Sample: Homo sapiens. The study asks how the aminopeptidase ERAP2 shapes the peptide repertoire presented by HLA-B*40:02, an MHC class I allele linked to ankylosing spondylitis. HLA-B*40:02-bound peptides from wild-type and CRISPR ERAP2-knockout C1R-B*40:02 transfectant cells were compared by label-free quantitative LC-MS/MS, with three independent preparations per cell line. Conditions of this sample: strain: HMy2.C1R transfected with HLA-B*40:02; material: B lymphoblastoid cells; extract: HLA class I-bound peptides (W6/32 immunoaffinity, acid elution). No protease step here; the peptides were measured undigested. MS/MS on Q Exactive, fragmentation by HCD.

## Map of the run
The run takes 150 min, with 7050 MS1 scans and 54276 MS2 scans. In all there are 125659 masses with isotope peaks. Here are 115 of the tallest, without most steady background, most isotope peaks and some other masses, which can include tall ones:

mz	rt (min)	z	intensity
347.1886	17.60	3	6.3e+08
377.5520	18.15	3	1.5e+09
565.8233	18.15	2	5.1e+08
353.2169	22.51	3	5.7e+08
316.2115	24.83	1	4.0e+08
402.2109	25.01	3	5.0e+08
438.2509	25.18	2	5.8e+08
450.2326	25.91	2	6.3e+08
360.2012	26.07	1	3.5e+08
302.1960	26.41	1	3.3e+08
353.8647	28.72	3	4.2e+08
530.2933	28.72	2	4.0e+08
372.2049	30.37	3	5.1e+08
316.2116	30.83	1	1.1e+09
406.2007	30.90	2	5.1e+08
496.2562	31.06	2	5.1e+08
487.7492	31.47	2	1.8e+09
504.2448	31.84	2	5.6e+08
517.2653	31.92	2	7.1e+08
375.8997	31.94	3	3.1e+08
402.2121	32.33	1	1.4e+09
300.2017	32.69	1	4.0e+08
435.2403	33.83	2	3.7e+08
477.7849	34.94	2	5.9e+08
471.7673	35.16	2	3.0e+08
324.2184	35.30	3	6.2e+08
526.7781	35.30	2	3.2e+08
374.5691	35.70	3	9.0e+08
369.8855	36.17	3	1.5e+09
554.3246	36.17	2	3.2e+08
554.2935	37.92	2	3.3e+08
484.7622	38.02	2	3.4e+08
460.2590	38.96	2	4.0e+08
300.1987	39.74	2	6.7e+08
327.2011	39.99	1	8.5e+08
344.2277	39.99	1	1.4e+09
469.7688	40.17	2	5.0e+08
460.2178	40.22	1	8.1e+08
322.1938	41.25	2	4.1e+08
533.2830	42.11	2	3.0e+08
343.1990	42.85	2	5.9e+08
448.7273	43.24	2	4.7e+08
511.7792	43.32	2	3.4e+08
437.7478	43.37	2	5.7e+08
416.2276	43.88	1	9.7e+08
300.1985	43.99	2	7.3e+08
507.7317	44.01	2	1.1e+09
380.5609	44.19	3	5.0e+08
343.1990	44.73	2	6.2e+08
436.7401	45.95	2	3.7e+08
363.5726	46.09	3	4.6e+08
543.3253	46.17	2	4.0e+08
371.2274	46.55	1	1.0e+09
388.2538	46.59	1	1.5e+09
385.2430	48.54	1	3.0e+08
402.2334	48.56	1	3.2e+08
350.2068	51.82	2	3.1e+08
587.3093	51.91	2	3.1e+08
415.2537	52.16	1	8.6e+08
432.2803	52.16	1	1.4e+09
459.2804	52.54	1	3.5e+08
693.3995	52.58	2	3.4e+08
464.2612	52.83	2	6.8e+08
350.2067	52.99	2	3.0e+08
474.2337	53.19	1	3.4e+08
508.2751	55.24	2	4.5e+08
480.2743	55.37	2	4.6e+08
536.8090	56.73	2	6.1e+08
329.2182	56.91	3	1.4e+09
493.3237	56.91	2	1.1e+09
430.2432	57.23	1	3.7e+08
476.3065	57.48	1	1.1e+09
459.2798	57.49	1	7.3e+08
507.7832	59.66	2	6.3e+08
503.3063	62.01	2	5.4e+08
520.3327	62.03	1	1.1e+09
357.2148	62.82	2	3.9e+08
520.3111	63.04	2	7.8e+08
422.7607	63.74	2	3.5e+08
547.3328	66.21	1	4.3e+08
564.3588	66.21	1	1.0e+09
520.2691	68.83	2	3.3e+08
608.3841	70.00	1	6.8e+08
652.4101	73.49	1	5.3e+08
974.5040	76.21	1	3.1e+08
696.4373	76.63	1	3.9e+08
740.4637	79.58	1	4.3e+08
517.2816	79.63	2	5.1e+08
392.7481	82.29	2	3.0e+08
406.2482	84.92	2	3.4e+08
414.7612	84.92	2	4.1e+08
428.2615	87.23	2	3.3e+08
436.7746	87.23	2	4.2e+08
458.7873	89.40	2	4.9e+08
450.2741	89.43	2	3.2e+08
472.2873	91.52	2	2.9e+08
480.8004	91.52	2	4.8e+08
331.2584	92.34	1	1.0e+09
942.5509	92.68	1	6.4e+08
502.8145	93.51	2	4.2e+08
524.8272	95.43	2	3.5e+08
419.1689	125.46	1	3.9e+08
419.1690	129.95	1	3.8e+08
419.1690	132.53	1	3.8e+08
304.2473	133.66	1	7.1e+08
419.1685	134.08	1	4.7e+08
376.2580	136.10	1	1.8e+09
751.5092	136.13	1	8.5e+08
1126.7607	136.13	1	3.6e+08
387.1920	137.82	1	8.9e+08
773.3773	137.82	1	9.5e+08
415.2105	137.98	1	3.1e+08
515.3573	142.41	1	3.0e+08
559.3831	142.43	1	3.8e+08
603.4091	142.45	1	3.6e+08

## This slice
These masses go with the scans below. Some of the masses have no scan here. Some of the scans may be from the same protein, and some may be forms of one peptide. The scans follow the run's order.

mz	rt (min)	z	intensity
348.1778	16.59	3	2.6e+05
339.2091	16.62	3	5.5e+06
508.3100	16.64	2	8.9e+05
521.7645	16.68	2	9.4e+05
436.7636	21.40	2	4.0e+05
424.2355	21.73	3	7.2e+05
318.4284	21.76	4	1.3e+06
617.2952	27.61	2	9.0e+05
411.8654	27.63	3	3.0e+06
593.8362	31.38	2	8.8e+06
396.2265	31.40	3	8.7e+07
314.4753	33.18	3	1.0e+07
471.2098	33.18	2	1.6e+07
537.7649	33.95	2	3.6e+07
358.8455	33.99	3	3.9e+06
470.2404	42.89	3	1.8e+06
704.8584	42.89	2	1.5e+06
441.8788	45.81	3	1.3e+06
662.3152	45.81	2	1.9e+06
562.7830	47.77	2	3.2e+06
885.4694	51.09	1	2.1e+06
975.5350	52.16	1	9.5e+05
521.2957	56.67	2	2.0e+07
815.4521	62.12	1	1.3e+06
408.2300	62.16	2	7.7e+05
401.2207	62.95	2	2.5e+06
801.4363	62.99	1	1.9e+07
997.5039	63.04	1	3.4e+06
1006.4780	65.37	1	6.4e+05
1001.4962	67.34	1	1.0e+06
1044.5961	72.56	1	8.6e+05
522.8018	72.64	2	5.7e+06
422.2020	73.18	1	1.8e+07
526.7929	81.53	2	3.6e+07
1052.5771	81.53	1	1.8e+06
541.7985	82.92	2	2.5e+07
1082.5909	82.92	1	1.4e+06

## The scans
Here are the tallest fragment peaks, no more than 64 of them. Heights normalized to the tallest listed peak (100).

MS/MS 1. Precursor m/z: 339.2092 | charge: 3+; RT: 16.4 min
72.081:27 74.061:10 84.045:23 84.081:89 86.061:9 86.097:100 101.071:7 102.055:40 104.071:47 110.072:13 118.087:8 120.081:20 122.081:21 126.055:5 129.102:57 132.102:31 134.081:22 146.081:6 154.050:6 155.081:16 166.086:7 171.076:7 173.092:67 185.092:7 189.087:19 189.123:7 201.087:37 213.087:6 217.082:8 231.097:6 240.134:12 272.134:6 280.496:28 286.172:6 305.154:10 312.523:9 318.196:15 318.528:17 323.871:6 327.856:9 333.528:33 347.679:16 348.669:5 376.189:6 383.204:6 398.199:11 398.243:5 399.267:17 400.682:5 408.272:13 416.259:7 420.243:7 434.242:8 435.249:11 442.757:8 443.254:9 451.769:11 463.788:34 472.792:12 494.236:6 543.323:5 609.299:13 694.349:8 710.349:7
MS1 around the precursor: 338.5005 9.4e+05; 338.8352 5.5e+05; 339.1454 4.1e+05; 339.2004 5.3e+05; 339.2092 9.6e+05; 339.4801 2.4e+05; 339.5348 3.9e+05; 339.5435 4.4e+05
ID: AEEKVKKAL
Match probability: 90%
What each peak is:
* 72.081 = imm(V)
* 84.045 = imm(E-H2O)
* 84.081 = imm(K-NH3)
* 86.097 = imm(L/I)
* 102.055 = imm(E)
* 132.102 = y1
* 173.092 = a2
* 201.087 = b2
* 398.243 = b7-H2O^2+
* 399.267 = y7-H2O^2+
* 408.272 = y7^2+
* 463.788 = y8-H2O^2+
* 472.792 = y8^2+

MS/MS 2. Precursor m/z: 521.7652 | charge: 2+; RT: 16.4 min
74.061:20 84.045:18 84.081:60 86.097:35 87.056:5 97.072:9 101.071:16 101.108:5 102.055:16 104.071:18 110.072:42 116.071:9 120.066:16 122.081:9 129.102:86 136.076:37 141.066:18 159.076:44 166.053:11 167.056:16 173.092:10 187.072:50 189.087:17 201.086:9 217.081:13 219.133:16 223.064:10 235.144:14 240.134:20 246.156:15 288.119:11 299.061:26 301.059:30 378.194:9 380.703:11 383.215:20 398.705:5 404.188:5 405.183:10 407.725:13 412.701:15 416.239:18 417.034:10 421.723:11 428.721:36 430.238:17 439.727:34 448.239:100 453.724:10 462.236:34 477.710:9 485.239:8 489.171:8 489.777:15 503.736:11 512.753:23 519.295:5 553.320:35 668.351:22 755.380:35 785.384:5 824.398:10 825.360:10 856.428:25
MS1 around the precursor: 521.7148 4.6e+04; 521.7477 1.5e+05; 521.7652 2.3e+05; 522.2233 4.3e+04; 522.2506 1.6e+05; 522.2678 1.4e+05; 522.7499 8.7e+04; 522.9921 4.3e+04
ID: KEM(ox)KQYVT
Match probability: 99%
What each peak is:
* 74.061 = imm(T)
* 84.045 = imm(E-H2O)
* 84.081 = imm(K-NH3)
* 101.071 = imm(Q)
* 101.108 = a1
* 102.055 = y1-H2O
* 120.066 = y1
* 136.076 = imm(Y)
* 219.133 = y2
* 240.134 = b2-H2O
* 404.188 = b6-NH3^2+
* 405.183 = b3
* 412.701 = b6^2+
* 453.724 = b7-NH3^2+
* 462.236 = b7^2+
* 512.753 = precursor-H2O^2+
* 785.384 = y6
* 824.398 = b6

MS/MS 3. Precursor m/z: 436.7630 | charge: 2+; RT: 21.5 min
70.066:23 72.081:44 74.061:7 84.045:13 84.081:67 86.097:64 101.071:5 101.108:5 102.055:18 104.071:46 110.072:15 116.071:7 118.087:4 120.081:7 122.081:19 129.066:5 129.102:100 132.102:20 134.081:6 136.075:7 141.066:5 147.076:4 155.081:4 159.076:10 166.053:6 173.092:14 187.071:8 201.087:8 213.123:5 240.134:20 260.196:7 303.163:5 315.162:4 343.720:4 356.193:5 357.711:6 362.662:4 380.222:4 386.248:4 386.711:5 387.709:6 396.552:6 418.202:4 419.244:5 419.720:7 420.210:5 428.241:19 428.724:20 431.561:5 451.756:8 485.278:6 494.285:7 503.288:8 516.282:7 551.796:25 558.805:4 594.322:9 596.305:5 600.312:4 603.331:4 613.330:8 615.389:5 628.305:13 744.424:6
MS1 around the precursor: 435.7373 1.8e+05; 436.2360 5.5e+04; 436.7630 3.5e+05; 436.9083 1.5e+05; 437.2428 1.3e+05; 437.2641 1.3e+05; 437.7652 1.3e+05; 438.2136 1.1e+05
ID: KELNQKL
Match probability: 65%
Alternative assignments: KENLQKL - 20%; KEAGVQKL - 5%
What each peak is (top candidate):
* 84.045 = imm(E-H2O)
* 84.081 = imm(K-NH3)
* 86.097 = imm(L/I)
* 101.071 = imm(Q)
* 101.108 = a1
* 102.055 = imm(E)
* 132.102 = y1
* 240.134 = b2-H2O
* 260.196 = y2
* 596.305 = b5-NH3
* 613.330 = b5
* 615.389 = y5
* 744.424 = y6

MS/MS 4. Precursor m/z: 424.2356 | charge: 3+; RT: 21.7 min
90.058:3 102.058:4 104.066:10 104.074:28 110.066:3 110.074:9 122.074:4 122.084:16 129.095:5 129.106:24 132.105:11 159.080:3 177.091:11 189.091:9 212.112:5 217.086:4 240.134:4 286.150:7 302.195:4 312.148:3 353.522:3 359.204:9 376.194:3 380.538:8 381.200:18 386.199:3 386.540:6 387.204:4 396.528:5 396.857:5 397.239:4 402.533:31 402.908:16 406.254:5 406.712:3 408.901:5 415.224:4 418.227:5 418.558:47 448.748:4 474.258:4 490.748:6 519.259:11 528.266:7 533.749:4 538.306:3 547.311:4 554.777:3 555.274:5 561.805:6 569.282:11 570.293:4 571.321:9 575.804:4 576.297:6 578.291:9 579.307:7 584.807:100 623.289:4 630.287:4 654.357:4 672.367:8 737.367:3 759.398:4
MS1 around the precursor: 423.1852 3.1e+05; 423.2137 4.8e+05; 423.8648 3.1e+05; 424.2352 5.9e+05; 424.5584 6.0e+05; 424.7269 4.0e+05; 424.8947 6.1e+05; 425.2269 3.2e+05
ID: REHAEKLM(ox)KL
Match probability: 90%
What each peak is:
* 212.112 = b3^2+
* 286.150 = b2
* 312.148 = b5^2+
* 376.194 = b6^2+
* 418.227 = precursor-H2O^3+
* 418.558 = precursor-NH3^3+
* 570.293 = b9^2+
* 623.289 = b5

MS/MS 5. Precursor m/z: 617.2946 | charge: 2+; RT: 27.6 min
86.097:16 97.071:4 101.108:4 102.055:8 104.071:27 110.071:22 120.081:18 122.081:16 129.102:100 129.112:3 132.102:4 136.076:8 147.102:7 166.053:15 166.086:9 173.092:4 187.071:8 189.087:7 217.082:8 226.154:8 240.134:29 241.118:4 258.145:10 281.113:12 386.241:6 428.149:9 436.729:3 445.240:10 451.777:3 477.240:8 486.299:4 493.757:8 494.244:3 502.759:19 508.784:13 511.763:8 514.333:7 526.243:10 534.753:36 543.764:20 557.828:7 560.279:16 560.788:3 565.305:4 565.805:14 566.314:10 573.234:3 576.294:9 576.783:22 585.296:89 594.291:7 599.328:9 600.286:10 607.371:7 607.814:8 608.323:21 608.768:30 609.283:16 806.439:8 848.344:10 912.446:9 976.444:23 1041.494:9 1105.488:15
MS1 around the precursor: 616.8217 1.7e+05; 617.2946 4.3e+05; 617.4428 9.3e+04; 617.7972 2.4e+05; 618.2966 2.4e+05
ID: KEKKYEM(ox)DF
Match probability: 99%
What each peak is:
* 101.108 = a1
* 102.055 = imm(E)
* 120.081 = imm(F)
* 136.076 = imm(Y)
* 166.086 = y1
* 240.134 = b2-H2O
* 241.118 = b2-NH3
* 258.145 = b2
* 281.113 = y2
* 386.241 = b3
* 428.149 = y3
* 477.240 = b7^2+
* 514.333 = b4
* 526.243 = b8-NH3^2+
* 534.753 = b8^2+
* 585.296 = precursor-CH4SO^2+
* 806.439 = b6
* 848.344 = y6
* 912.446 = y7-CH4SO
* 976.444 = y7
* 1041.494 = y8-CH4SO
* 1105.488 = y8

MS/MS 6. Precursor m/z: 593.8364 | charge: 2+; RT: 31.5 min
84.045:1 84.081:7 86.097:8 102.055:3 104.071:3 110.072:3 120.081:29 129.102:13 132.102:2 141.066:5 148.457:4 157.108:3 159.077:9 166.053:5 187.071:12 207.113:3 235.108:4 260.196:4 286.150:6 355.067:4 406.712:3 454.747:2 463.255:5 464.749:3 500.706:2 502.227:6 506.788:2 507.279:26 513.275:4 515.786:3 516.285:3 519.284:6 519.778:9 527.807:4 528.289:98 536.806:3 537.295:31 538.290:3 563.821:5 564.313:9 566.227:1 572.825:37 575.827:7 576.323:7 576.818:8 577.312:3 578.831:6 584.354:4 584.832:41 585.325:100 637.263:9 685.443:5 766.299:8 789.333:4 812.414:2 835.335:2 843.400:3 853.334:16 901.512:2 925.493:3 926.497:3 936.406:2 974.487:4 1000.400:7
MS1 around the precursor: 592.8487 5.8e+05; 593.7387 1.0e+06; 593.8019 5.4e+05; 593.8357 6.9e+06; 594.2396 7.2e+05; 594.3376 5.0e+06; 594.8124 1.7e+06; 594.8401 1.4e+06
ID: RESERQLRL
Match probability: 95%
What each peak is:
* 84.045 = imm(E-H2O)
* 86.097 = imm(L/I)
* 102.055 = imm(E)
* 132.102 = y1
* 286.150 = b2
* 502.227 = b4
* 506.788 = y8-H2O^2+
* 507.279 = y8-NH3^2+
* 515.786 = y8^2+
* 516.285 = y8^2+ isotope
* 519.284 = b8-H2O^2+
* 519.778 = b8-NH3^2+
* 528.289 = b8^2+
* 584.832 = precursor-H2O^2+
* 585.325 = precursor-NH3^2+
* 685.443 = y5
* 901.512 = y7
Further peaks fit a co-eluting peptide: GEFSEAREDM(ox), 2+, precursor 593.74. Ions: y1 166.053, b2 187.071, y4 566.227, y5 637.263, y6 766.299, y7 853.334, y8 1000.400

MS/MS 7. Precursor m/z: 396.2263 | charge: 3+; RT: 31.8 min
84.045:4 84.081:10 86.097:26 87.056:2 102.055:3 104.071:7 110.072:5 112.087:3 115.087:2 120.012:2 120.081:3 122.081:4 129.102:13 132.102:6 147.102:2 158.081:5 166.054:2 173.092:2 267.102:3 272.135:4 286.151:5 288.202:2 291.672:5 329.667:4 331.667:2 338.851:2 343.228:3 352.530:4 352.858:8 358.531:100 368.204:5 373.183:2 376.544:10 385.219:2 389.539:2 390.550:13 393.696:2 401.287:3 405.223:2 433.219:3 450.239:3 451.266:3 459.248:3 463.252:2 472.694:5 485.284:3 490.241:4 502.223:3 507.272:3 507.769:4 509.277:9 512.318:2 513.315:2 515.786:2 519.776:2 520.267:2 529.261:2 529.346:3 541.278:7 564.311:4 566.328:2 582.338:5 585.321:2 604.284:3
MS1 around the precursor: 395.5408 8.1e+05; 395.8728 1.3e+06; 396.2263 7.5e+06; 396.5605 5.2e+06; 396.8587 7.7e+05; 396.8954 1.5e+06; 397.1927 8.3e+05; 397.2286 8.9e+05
The same neutral mass as scan 6, at another charge and at about the same time. The peaks in common include that scan's b2, b4, y1 and y8^2+.
ID: RESERQLRL
Match probability: 99%
What each peak is:
* 84.045 = imm(E-H2O)
* 86.097 = imm(L/I)
* 102.055 = imm(E)
* 112.087 = imm(R-NH3)
* 132.102 = y1
* 286.151 = b2
* 288.202 = y2
* 329.667 = b5^2+
* 343.228 = y5^2+
* 373.183 = b3
* 390.550 = precursor-NH3^3+
* 393.696 = b6^2+
* 401.287 = y3
* 450.239 = b7^2+
* 451.266 = y7^2+
* 502.223 = b4
* 507.272 = y8-NH3^2+
* 512.318 = y4-NH3
* 515.786 = y8^2+
* 519.776 = b8-NH3^2+
* 529.346 = y4

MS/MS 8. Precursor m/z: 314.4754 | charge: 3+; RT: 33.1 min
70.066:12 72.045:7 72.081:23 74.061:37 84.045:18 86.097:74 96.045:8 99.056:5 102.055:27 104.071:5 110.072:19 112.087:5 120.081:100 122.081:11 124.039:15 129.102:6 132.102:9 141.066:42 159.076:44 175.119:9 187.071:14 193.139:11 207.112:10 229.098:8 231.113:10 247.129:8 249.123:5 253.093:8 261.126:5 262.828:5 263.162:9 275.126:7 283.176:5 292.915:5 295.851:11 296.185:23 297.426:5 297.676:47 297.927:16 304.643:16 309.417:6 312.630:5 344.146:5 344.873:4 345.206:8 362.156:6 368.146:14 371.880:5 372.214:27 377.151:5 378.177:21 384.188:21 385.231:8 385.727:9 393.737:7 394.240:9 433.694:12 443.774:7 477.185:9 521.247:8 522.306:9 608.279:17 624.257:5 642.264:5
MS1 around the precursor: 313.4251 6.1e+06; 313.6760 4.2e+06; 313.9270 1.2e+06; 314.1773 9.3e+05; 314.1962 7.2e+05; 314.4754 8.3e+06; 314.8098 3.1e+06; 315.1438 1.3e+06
ID: GEFSHHDL
Match probability: 99%
What each peak is:
* 84.045 = imm(E-H2O)
* 86.097 = imm(L/I)
* 102.055 = imm(E)
* 110.072 = imm(H)
* 120.081 = imm(F)
* 132.102 = y1
* 159.076 = a2
* 187.071 = b2
* 247.129 = y2
* 261.126 = y4^2+
* 304.643 = y5^2+
* 344.146 = internal SHH-H2O
* 362.156 = internal SHH
* 378.177 = y6^2+
* 384.188 = y3
* 433.694 = y7-H2O^2+
* 477.185 = internal SHHD
* 521.247 = y4
* 608.279 = y5

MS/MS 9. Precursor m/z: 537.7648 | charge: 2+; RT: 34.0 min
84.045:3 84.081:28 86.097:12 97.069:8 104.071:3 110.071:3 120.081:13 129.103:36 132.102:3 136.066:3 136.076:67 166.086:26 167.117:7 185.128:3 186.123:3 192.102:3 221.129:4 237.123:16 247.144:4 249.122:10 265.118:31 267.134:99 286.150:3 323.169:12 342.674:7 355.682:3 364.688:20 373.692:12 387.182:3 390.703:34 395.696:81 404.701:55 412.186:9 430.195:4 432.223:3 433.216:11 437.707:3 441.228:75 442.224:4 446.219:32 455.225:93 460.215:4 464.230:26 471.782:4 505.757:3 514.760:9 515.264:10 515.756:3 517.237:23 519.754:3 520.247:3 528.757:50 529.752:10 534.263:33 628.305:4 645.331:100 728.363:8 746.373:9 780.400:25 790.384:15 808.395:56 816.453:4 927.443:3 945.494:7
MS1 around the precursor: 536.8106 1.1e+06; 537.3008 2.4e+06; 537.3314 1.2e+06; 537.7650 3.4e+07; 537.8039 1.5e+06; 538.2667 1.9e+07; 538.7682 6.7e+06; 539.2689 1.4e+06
ID: RESSGKYTF
Match probability: 99%
What each peak is:
* 84.045 = imm(E-H2O)
* 84.081 = imm(K-NH3)
* 120.081 = imm(F)
* 136.076 = imm(Y)
* 166.086 = y1
* 186.123 = internal GK
* 237.123 = internal YT-CO
* 249.122 = y2-H2O
* 265.118 = internal YT
* 267.134 = y2
* 286.150 = b2
* 323.169 = b6^2+
* 342.674 = y6-H2O^2+
* 395.696 = b7-H2O^2+
* 404.701 = b7^2+
* 412.186 = y3-H2O
* 430.195 = y3
* 432.223 = a4
* 446.219 = b8-H2O^2+
* 455.225 = b8^2+
* 460.215 = b4
* 517.237 = b5
* 528.757 = precursor-H2O^2+
* 628.305 = b6-NH3
* 645.331 = b6
* 780.400 = a7
* 790.384 = b7-H2O
* 808.395 = b7

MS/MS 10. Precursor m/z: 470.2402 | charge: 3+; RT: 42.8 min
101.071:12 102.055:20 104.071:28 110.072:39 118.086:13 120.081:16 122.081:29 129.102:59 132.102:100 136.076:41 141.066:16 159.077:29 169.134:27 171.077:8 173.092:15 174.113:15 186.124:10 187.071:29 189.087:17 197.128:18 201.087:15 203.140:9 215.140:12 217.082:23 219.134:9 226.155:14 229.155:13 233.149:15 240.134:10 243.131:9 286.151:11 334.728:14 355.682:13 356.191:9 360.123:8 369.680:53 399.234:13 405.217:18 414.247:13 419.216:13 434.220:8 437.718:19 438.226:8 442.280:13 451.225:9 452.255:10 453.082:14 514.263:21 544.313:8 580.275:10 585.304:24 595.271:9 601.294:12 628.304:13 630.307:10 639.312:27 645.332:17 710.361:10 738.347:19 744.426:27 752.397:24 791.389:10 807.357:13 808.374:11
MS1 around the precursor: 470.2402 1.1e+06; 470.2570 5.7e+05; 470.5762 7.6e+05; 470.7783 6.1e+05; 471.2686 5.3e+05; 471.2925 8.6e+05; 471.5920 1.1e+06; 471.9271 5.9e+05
ID: RELDNKYQETL
Match probability: 99%
What each peak is:
* 101.071 = imm(Q)
* 102.055 = imm(E)
* 132.102 = y1
* 136.076 = imm(Y)
* 215.140 = y2-H2O
* 233.149 = y2
* 286.151 = b2
* 399.234 = b3
* 451.225 = b7-H2O^2+
* 514.263 = b4
* 580.275 = b9-NH3^2+
* 628.304 = b5
* 630.307 = b10-H2O^2+
* 639.312 = b10^2+

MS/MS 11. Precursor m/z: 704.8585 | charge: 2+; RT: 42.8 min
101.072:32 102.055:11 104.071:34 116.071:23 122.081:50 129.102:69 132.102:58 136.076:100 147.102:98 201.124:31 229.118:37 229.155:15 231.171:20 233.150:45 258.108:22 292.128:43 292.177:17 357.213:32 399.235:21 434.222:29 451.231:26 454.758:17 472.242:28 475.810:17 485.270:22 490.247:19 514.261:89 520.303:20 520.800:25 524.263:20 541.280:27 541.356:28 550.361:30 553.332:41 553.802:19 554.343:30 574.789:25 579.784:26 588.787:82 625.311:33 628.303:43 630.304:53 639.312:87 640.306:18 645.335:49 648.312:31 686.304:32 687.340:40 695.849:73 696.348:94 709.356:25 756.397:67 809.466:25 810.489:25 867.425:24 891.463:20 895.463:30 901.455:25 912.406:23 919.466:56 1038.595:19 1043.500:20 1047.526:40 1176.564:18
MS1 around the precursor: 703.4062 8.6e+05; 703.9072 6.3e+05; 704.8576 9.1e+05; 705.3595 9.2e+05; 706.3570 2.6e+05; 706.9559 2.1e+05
Same neutral mass as scan 10, in a different charge state and at about the same time. Shared peaks include that scan's b3, b4, b5, b10^2+, y1 and y2.
ID: RELDNKYQETL
Match probability: 99%
What each peak is:
* 101.072 = imm(Q)
* 102.055 = imm(E)
* 132.102 = y1
* 136.076 = imm(Y)
* 201.124 = internal LD-CO
* 229.118 = internal LD
* 233.150 = y2
* 258.108 = internal QE
* 292.128 = internal YQ
* 399.235 = b3
* 451.231 = b7-H2O^2+
* 472.242 = y4-H2O
* 490.247 = y4
* 514.261 = b4
* 524.263 = b8^2+
* 579.784 = b9-H2O^2+
* 588.787 = b9^2+
* 628.303 = b5
* 630.304 = b10-H2O^2+
* 639.312 = b10^2+
* 695.849 = precursor-H2O^2+
* 696.348 = precursor-NH3^2+
* 756.397 = b6
* 891.463 = a7
* 895.463 = y7
* 901.455 = b7-H2O
* 919.466 = b7
* 1047.526 = b8
* 1176.564 = b9

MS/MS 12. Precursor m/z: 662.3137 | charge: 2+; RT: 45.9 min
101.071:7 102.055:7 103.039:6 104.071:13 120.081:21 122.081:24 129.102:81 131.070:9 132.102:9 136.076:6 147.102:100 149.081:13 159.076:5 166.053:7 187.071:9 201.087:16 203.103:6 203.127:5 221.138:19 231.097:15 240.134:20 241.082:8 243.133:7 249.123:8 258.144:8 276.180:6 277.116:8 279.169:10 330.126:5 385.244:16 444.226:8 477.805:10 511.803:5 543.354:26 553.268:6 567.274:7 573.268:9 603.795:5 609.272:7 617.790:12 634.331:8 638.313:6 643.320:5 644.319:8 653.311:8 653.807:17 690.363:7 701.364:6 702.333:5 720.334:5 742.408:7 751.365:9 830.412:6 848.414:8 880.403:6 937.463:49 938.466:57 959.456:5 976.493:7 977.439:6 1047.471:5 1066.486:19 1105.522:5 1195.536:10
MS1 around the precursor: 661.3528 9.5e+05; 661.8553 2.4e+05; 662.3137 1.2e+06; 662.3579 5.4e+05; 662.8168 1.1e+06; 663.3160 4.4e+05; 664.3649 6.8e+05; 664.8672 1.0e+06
ID: KEWEKFQEEA
Match probability: 99%
What each peak is:
* 101.071 = imm(Q)
* 102.055 = imm(E)
* 120.081 = imm(F)
* 201.087 = y2-H2O
* 240.134 = b2-H2O
* 258.144 = b2
* 330.126 = y3-H2O
* 444.226 = b3
* 553.268 = b8^2+
* 573.268 = b4
* 609.272 = b9-NH3^2+
* 617.790 = b9^2+
* 653.311 = precursor-H2O^2+
* 653.807 = precursor-NH3^2+
* 701.364 = b5
* 751.365 = y6
* 830.412 = b6-H2O
* 848.414 = b6
* 880.403 = y7
* 959.456 = b7-NH3
* 976.493 = b7
* 1066.486 = y8
* 1105.522 = b8
* 1195.536 = y9

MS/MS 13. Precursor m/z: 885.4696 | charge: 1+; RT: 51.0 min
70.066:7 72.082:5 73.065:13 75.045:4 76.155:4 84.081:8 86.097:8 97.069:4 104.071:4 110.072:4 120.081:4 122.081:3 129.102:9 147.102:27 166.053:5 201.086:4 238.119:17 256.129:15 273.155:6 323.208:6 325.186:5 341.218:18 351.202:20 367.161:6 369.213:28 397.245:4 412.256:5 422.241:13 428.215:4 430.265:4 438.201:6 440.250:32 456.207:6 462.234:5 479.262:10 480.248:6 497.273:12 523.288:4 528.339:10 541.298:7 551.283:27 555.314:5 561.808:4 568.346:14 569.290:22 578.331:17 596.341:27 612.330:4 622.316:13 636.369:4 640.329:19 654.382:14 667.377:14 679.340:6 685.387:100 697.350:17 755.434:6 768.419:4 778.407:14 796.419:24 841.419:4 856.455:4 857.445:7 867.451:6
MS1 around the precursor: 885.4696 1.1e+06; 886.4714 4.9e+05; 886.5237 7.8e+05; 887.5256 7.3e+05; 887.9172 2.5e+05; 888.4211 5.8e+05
ID: PGTEAIAGVA
Match probability: 65%
Alternative assignments: AEPGTIAGVA - 25%
What each peak is (top candidate):
* 70.066 = imm(P)
* 72.082 = imm(V)
* 86.097 = imm(L/I)
* 256.129 = b3
* 341.218 = internal IAGV
* 428.215 = a5
* 430.265 = y5
* 438.201 = b5-H2O
* 456.207 = b5
* 541.298 = a6
* 551.283 = b6-H2O
* 569.290 = b6
* 612.330 = y7-H2O
* 622.316 = b7-H2O
* 640.329 = b7
* 679.340 = b8-H2O
* 697.350 = b8
* 768.419 = a9
* 778.407 = b9-H2O
* 796.419 = b9
* 867.451 = precursor-H2O

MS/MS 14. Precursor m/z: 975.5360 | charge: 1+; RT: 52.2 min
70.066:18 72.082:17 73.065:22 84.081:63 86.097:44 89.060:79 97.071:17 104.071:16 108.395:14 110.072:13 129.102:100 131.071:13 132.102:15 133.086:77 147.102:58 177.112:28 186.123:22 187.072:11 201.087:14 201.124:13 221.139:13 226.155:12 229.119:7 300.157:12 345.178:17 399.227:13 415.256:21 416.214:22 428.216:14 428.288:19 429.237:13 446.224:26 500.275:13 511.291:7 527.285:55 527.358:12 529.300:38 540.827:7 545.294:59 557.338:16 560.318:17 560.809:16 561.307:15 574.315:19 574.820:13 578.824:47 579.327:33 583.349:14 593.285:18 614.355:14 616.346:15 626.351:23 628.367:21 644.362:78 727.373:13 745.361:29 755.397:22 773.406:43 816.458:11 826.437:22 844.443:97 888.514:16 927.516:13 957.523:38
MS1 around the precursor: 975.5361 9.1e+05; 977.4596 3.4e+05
ID: SEKTVVEAL
Match probability: 99%
What each peak is:
* 72.082 = imm(V)
* 84.081 = imm(K-NH3)
* 86.097 = imm(L/I)
* 132.102 = y1
* 300.157 = internal VEA
* 345.178 = b3
* 399.227 = internal VVEA
* 428.216 = b4-H2O
* 428.288 = internal KTVV
* 429.237 = internal TVVE
* 446.224 = b4
* 527.285 = b5-H2O
* 545.294 = b5
* 626.351 = b6-H2O
* 644.362 = b6
* 755.397 = b7-H2O
* 773.406 = b7
* 826.437 = b8-H2O
* 844.443 = b8
* 888.514 = y8
* 957.523 = precursor-H2O

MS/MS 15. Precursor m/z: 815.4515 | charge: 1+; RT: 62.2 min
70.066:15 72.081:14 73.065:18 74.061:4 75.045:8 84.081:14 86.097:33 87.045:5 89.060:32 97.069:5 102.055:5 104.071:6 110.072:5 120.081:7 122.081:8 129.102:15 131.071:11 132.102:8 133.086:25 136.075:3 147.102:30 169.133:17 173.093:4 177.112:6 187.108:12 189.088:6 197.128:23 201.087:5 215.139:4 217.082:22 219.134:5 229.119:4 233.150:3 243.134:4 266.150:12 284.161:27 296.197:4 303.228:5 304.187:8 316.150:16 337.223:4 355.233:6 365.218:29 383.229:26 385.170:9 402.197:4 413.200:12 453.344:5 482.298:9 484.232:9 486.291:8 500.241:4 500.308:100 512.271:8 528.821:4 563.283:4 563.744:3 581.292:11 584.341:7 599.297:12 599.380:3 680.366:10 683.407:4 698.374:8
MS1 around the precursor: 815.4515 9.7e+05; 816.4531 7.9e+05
ID: SEVPVSVV
Match probability: 99%
What each peak is:
* 70.066 = imm(P)
* 72.081 = imm(V)
* 102.055 = imm(E)
* 189.088 = a2
* 217.082 = b2
* 266.150 = internal PVS-H2O
* 284.161 = internal PVS
* 296.197 = internal VPV
* 304.187 = y3
* 316.150 = b3
* 383.229 = internal VPVS
* 413.200 = b4
* 482.298 = y5-H2O
* 500.308 = y5
* 512.271 = b5
* 581.292 = b6-H2O
* 599.297 = b6
* 599.380 = y6
* 680.366 = b7-H2O
* 698.374 = b7

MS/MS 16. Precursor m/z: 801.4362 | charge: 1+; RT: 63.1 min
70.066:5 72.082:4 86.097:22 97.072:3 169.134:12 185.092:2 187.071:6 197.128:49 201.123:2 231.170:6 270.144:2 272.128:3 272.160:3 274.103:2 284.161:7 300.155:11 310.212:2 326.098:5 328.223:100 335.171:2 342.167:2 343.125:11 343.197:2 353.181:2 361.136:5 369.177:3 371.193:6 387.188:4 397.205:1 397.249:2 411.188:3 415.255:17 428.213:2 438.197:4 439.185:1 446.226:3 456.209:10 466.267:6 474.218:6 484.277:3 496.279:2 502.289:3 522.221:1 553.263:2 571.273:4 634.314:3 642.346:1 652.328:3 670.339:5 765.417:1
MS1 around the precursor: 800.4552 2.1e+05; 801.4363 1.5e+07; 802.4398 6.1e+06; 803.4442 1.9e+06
ID: GEISSPVI
Match probability: 99%
What each peak is:
* 70.066 = imm(P)
* 72.082 = imm(V)
* 86.097 = imm(L/I)
* 169.134 = internal PV-CO
* 185.092 = internal SP
* 187.071 = b2
* 197.128 = internal PV
* 201.123 = internal IS
* 231.170 = y2
* 272.160 = a3
* 284.161 = internal SPV
* 300.155 = b3
* 310.212 = y3-H2O
* 328.223 = y3
* 369.177 = b4-H2O
* 371.193 = internal SSPV
* 387.188 = b4
* 397.249 = y4-H2O
* 415.255 = y4
* 446.226 = a5
* 456.209 = b5-H2O
* 474.218 = b5
* 484.277 = y5-H2O
* 502.289 = y5
* 553.263 = b6-H2O
* 571.273 = b6
* 642.346 = a7
* 652.328 = b7-H2O
* 670.339 = b7

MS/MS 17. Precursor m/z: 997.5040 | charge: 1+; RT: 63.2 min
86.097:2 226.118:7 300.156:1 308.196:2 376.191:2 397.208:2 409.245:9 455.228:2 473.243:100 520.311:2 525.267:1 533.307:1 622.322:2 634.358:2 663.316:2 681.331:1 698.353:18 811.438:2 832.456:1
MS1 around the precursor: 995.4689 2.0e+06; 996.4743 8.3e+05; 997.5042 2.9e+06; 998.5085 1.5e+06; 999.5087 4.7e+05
ID: GEIPQPPLM(ox)
Match probability: 99%
What each peak is:
* 86.097 = imm(L/I)
* 226.118 = internal PQ
* 300.156 = b3
* 308.196 = internal PPL
* 376.191 = y3
* 397.208 = b4
* 409.245 = y4-CH4SO
* 473.243 = y4
* 525.267 = b5
* 533.307 = internal PQPPL
* 622.322 = b6
* 634.358 = y6-CH4SO
* 681.331 = y6-NH3
* 698.353 = y6
* 811.438 = y7
* 832.456 = b8

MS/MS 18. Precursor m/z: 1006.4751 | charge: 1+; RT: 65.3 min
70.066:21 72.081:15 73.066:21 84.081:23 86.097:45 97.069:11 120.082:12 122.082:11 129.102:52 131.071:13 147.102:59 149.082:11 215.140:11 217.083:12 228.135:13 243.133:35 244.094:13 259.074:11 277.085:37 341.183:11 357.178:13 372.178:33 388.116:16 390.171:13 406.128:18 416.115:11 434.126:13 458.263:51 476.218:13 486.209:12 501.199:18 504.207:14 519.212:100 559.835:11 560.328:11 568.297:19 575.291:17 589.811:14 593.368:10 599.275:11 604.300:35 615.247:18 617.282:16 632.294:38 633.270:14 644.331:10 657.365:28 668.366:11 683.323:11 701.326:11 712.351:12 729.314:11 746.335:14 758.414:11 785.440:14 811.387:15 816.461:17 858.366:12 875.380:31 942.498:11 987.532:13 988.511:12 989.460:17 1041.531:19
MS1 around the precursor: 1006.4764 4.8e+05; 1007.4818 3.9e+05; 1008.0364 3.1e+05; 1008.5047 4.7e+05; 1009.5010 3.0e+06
ID: LEEM(ox)INEL
Match probability: 95%
What each peak is:
* 86.097 = imm(L/I)
* 215.140 = a2
* 243.133 = b2
* 357.178 = y3-H2O
* 372.178 = b3
* 388.116 = internal EEM(ox)-H2O
* 390.171 = internal EM(ox)I
* 406.128 = internal EEM(ox)
* 501.199 = b4-H2O
* 519.212 = b4
* 568.297 = b5-CH4SO
* 604.300 = a5
* 632.294 = b5
* 729.314 = b6-NH3
* 746.335 = b6
* 811.387 = b7-CH4SO
* 875.380 = b7
* 989.460 = precursor-NH3

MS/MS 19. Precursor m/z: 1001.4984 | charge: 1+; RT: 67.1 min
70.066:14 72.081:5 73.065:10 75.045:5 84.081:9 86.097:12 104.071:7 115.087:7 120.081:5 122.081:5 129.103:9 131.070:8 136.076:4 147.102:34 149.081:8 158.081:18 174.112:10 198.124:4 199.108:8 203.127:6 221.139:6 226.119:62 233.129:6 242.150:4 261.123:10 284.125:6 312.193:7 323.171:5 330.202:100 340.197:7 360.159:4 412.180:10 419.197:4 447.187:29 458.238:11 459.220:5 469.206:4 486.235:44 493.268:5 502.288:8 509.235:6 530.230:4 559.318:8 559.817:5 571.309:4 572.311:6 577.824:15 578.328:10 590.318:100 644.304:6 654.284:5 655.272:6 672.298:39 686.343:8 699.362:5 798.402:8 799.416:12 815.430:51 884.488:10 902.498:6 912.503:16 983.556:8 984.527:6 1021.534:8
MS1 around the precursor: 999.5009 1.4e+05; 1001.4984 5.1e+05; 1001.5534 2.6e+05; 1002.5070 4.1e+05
ID: GEPQPYPTL
Match probability: 99%
What each peak is:
* 70.066 = imm(P)
* 86.097 = imm(L/I)
* 136.076 = imm(Y)
* 198.124 = internal PQ-CO
* 199.108 = internal PT
* 226.119 = internal PQ
* 233.129 = internal PY-CO
* 261.123 = internal PY
* 284.125 = b3
* 312.193 = y3-H2O
* 323.171 = internal PQP
* 330.202 = y3
* 412.180 = b4
* 486.235 = internal PQPY
* 493.268 = y4
* 509.235 = b5
* 572.311 = y5-H2O
* 590.318 = y5
* 644.304 = a6
* 654.284 = b6-H2O
* 655.272 = b6-NH3
* 672.298 = b6
* 798.402 = y7-NH3
* 815.430 = y7

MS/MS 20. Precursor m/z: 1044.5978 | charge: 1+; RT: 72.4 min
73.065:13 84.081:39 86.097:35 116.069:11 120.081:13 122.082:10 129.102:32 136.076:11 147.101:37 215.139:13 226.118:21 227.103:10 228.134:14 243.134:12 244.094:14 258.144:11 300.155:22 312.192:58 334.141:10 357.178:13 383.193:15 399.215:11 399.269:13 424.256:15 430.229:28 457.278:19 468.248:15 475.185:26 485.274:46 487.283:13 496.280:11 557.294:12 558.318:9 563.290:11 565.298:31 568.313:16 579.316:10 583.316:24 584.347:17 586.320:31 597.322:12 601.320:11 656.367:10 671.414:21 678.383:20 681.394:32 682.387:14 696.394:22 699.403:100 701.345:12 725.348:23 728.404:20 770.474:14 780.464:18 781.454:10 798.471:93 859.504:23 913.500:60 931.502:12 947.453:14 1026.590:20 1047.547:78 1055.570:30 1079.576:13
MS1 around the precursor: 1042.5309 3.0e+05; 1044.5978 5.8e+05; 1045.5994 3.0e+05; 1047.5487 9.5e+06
ID: KENITIVDI
Match probability: 95%
What each peak is:
* 84.081 = imm(K-NH3)
* 86.097 = imm(L/I)
* 258.144 = b2
* 357.178 = internal ENI
* 457.278 = a4
* 468.248 = b4-NH3
* 485.274 = b4
* 568.313 = b5-H2O
* 586.320 = b5
* 681.394 = b6-H2O
* 699.403 = b6
* 770.474 = a7
* 780.464 = b7-H2O
* 781.454 = b7-NH3
* 798.471 = b7
* 913.500 = b8
* 1026.590 = precursor-H2O

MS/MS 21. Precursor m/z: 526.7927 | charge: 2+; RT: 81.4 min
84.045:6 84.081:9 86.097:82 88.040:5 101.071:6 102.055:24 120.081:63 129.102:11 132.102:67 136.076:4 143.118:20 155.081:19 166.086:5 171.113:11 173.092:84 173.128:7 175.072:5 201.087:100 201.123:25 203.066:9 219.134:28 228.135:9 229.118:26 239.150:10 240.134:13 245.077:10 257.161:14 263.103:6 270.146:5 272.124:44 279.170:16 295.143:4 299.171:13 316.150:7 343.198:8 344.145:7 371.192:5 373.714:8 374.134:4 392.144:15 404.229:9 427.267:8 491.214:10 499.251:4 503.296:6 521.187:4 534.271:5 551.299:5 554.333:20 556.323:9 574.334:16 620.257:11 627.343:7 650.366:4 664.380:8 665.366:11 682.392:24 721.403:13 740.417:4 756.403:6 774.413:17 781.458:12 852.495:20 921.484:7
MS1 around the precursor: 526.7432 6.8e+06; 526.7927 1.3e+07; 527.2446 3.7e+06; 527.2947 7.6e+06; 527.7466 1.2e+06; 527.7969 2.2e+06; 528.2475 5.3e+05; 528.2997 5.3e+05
ID: AEAVQKFFL
Match probability: 99%
What each peak is:
* 84.045 = imm(E-H2O)
* 84.081 = imm(K-NH3)
* 86.097 = imm(L/I)
* 101.071 = imm(Q)
* 102.055 = imm(E)
* 120.081 = imm(F)
* 132.102 = y1
* 143.118 = internal AV-CO
* 171.113 = internal AV
* 173.092 = a2
* 201.087 = b2
* 228.135 = internal VQ
* 257.161 = internal QK
* 272.124 = b3
* 279.170 = y2
* 295.143 = internal FF
* 299.171 = internal AVQ
* 343.198 = a4
* 371.192 = b4
* 404.229 = internal QKF
* 427.267 = internal AVQK
* 499.251 = b5
* 503.296 = internal VQKF
* 551.299 = internal QKFF
* 554.333 = y4
* 627.343 = b6
* 665.366 = y5-NH3
* 682.392 = y5
* 756.403 = b7-H2O
* 774.413 = b7
* 781.458 = y6
* 852.495 = y7
* 921.484 = b8

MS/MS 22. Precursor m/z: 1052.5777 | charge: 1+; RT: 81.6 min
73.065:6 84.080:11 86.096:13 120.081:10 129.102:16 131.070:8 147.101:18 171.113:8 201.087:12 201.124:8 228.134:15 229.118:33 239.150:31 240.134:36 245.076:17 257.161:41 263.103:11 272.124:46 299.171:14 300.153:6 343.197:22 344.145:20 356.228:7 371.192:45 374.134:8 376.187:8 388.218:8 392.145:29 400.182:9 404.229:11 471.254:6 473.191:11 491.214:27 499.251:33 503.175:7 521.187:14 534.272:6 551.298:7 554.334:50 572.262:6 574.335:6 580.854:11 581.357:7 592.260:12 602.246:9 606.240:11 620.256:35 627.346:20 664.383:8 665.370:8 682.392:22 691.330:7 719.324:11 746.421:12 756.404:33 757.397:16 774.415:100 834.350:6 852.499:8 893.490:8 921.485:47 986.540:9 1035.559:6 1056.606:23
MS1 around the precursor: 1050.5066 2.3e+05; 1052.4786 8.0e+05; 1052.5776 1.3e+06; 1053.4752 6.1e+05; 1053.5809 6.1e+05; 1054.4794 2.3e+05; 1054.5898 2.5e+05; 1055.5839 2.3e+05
Same neutral mass as scan 21, in a different charge state and at about the same time. Recurring here: scan 21's b4, b5, b6, b7, b8, y4, y5 and y7.
ID: AEAVQKFFL
Match probability: 99%
What each peak is:
* 84.080 = imm(K-NH3)
* 86.096 = imm(L/I)
* 120.081 = imm(F)
* 171.113 = internal AV
* 201.087 = b2
* 228.134 = internal VQ
* 257.161 = internal QK
* 272.124 = b3
* 299.171 = internal AVQ
* 300.153 = internal EAV
* 343.197 = a4
* 356.228 = internal VQK
* 371.192 = b4
* 404.229 = internal QKF
* 471.254 = a5
* 499.251 = b5
* 551.298 = internal QKFF
* 554.334 = y4
* 627.346 = b6
* 665.370 = y5-NH3
* 682.392 = y5
* 746.421 = a7
* 756.404 = b7-H2O
* 774.415 = b7
* 852.499 = y7
* 893.490 = a8
* 921.485 = b8
* 1035.559 = precursor-NH3
Further peaks fit a co-eluting peptide: VEFDEVDSL, 1+, precursor 1052.48. Ions: b2 229.118, b3 376.187, b4 491.214, b5 620.256, b6 719.324, b7 834.350

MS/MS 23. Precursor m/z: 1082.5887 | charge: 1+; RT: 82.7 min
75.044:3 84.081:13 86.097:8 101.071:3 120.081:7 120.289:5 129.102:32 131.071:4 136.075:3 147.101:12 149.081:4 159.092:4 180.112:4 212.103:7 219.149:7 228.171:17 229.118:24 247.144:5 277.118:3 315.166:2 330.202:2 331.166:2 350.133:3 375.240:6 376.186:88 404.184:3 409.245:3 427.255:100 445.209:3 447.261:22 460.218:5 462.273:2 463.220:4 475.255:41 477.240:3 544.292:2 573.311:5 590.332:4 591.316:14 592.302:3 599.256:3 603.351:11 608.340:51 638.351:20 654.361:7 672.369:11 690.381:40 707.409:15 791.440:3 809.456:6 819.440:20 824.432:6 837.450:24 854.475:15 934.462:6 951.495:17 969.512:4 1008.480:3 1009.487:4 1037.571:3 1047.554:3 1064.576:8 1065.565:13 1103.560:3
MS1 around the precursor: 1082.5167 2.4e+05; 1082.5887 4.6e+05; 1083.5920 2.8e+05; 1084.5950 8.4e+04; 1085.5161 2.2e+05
ID: VEFVKSFNL
Match probability: 99%
What each peak is:
* 84.081 = imm(K-NH3)
* 86.097 = imm(L/I)
* 120.081 = imm(F)
* 219.149 = internal FV-CO
* 228.171 = internal VK
* 229.118 = b2
* 247.144 = internal FV
* 277.118 = internal EF
* 375.240 = internal FVK
* 376.186 = b3
* 447.261 = a4
* 462.273 = internal FVKS
* 463.220 = y4-NH3
* 475.255 = b4
* 590.332 = y5-H2O
* 591.316 = y5-NH3
* 603.351 = b5
* 608.340 = y5
* 672.369 = b6-H2O
* 690.381 = b6
* 707.409 = y6
* 809.456 = a7
* 819.440 = b7-H2O
* 837.450 = b7
* 854.475 = y7
* 934.462 = b8-NH3
* 951.495 = b8
* 1064.576 = precursor-H2O
* 1065.565 = precursor-NH3
Further peaks fit a co-eluting peptide: EEWPNPPTL, 1+, precursor 1082.52. Ions: y3 330.202, y4 427.255, y6 638.351, y7 824.432

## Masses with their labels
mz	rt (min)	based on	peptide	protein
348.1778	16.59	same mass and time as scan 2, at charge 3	KEM(ox)KQYVT	PREX1
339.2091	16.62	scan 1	AEEKVKKAL	SCFD2
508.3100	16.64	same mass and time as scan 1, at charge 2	AEEKVKKAL	SCFD2
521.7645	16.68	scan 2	KEM(ox)KQYVT	PREX1
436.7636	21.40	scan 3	KELNQKL (uncertain)	-
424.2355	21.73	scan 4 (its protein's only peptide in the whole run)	REHAEKLM(ox)KL	FTH1 (rests on one peptide)
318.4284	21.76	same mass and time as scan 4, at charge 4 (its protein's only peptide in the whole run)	REHAEKLM(ox)KL	FTH1 (rests on one peptide)
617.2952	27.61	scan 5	KEKKYEM(ox)DF	NUP107
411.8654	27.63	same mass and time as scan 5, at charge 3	KEKKYEM(ox)DF	NUP107
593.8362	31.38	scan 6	RESERQLRL	PREX1
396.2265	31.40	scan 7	RESERQLRL	PREX1
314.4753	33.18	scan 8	GEFSHHDL	NUP107
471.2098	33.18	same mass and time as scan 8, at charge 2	GEFSHHDL	NUP107
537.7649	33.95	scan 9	RESSGKYTF	TMED2
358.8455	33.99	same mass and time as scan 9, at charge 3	RESSGKYTF	TMED2
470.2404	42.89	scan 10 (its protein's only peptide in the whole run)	RELDNKYQETL	ING2 (rests on one peptide)
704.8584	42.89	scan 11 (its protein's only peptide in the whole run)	RELDNKYQETL	ING2 (rests on one peptide)
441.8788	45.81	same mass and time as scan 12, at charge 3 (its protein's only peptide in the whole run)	KEWEKFQEEA	TARS1 (rests on one peptide)
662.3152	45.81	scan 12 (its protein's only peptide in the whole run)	KEWEKFQEEA	TARS1 (rests on one peptide)
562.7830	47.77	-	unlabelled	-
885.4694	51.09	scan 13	PGTEAIAGVA (uncertain)	-
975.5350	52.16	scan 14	SEKTVVEAL	NUP107
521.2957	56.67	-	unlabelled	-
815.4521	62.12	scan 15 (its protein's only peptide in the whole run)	SEVPVSVV	TSR1 (rests on one peptide)
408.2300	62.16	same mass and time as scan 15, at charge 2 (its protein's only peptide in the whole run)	SEVPVSVV	TSR1 (rests on one peptide)
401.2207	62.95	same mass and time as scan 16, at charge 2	GEISSPVI	NUP107
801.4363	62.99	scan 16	GEISSPVI	NUP107
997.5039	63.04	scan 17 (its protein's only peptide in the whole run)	GEIPQPPLM(ox)	SREK1 (rests on one peptide)
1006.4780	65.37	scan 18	LEEM(ox)INEL	TMED2
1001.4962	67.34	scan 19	GEPQPYPTL	VHL
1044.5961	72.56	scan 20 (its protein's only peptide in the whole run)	KENITIVDI	TMEM126A (rests on one peptide)
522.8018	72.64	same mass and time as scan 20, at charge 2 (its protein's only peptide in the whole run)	KENITIVDI	TMEM126A (rests on one peptide)
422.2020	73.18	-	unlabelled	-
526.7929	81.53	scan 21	AEAVQKFFL	TOMM20
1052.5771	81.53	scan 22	AEAVQKFFL	TOMM20
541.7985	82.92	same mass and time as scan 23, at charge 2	VEFVKSFNL	HDAC1
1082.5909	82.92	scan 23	VEFVKSFNL	HDAC1

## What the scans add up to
- Scans 2, 6 and 7: 2 peptides of Phosphatidylinositol 3,4,5-trisphosphate-dependent Rac exchanger 1 protein (PREX1, Q8TCU6). These scans cover residues 41-49 and 1091-1098 of its 1659 residues.
- Scans 5, 8, 14 and 16: 4 peptides of Nuclear pore complex protein Nup107 (NUP107, P57740). These scans cover residues 7-14, 248-256, 649-656 and 791-799 of its 925 residues.
- Scans 9 and 18: 2 peptides of Transmembrane emp24 domain-containing protein 2 (TMED2, Q15363). These scans cover residues 74-82 and 130-137 of its 201 residues.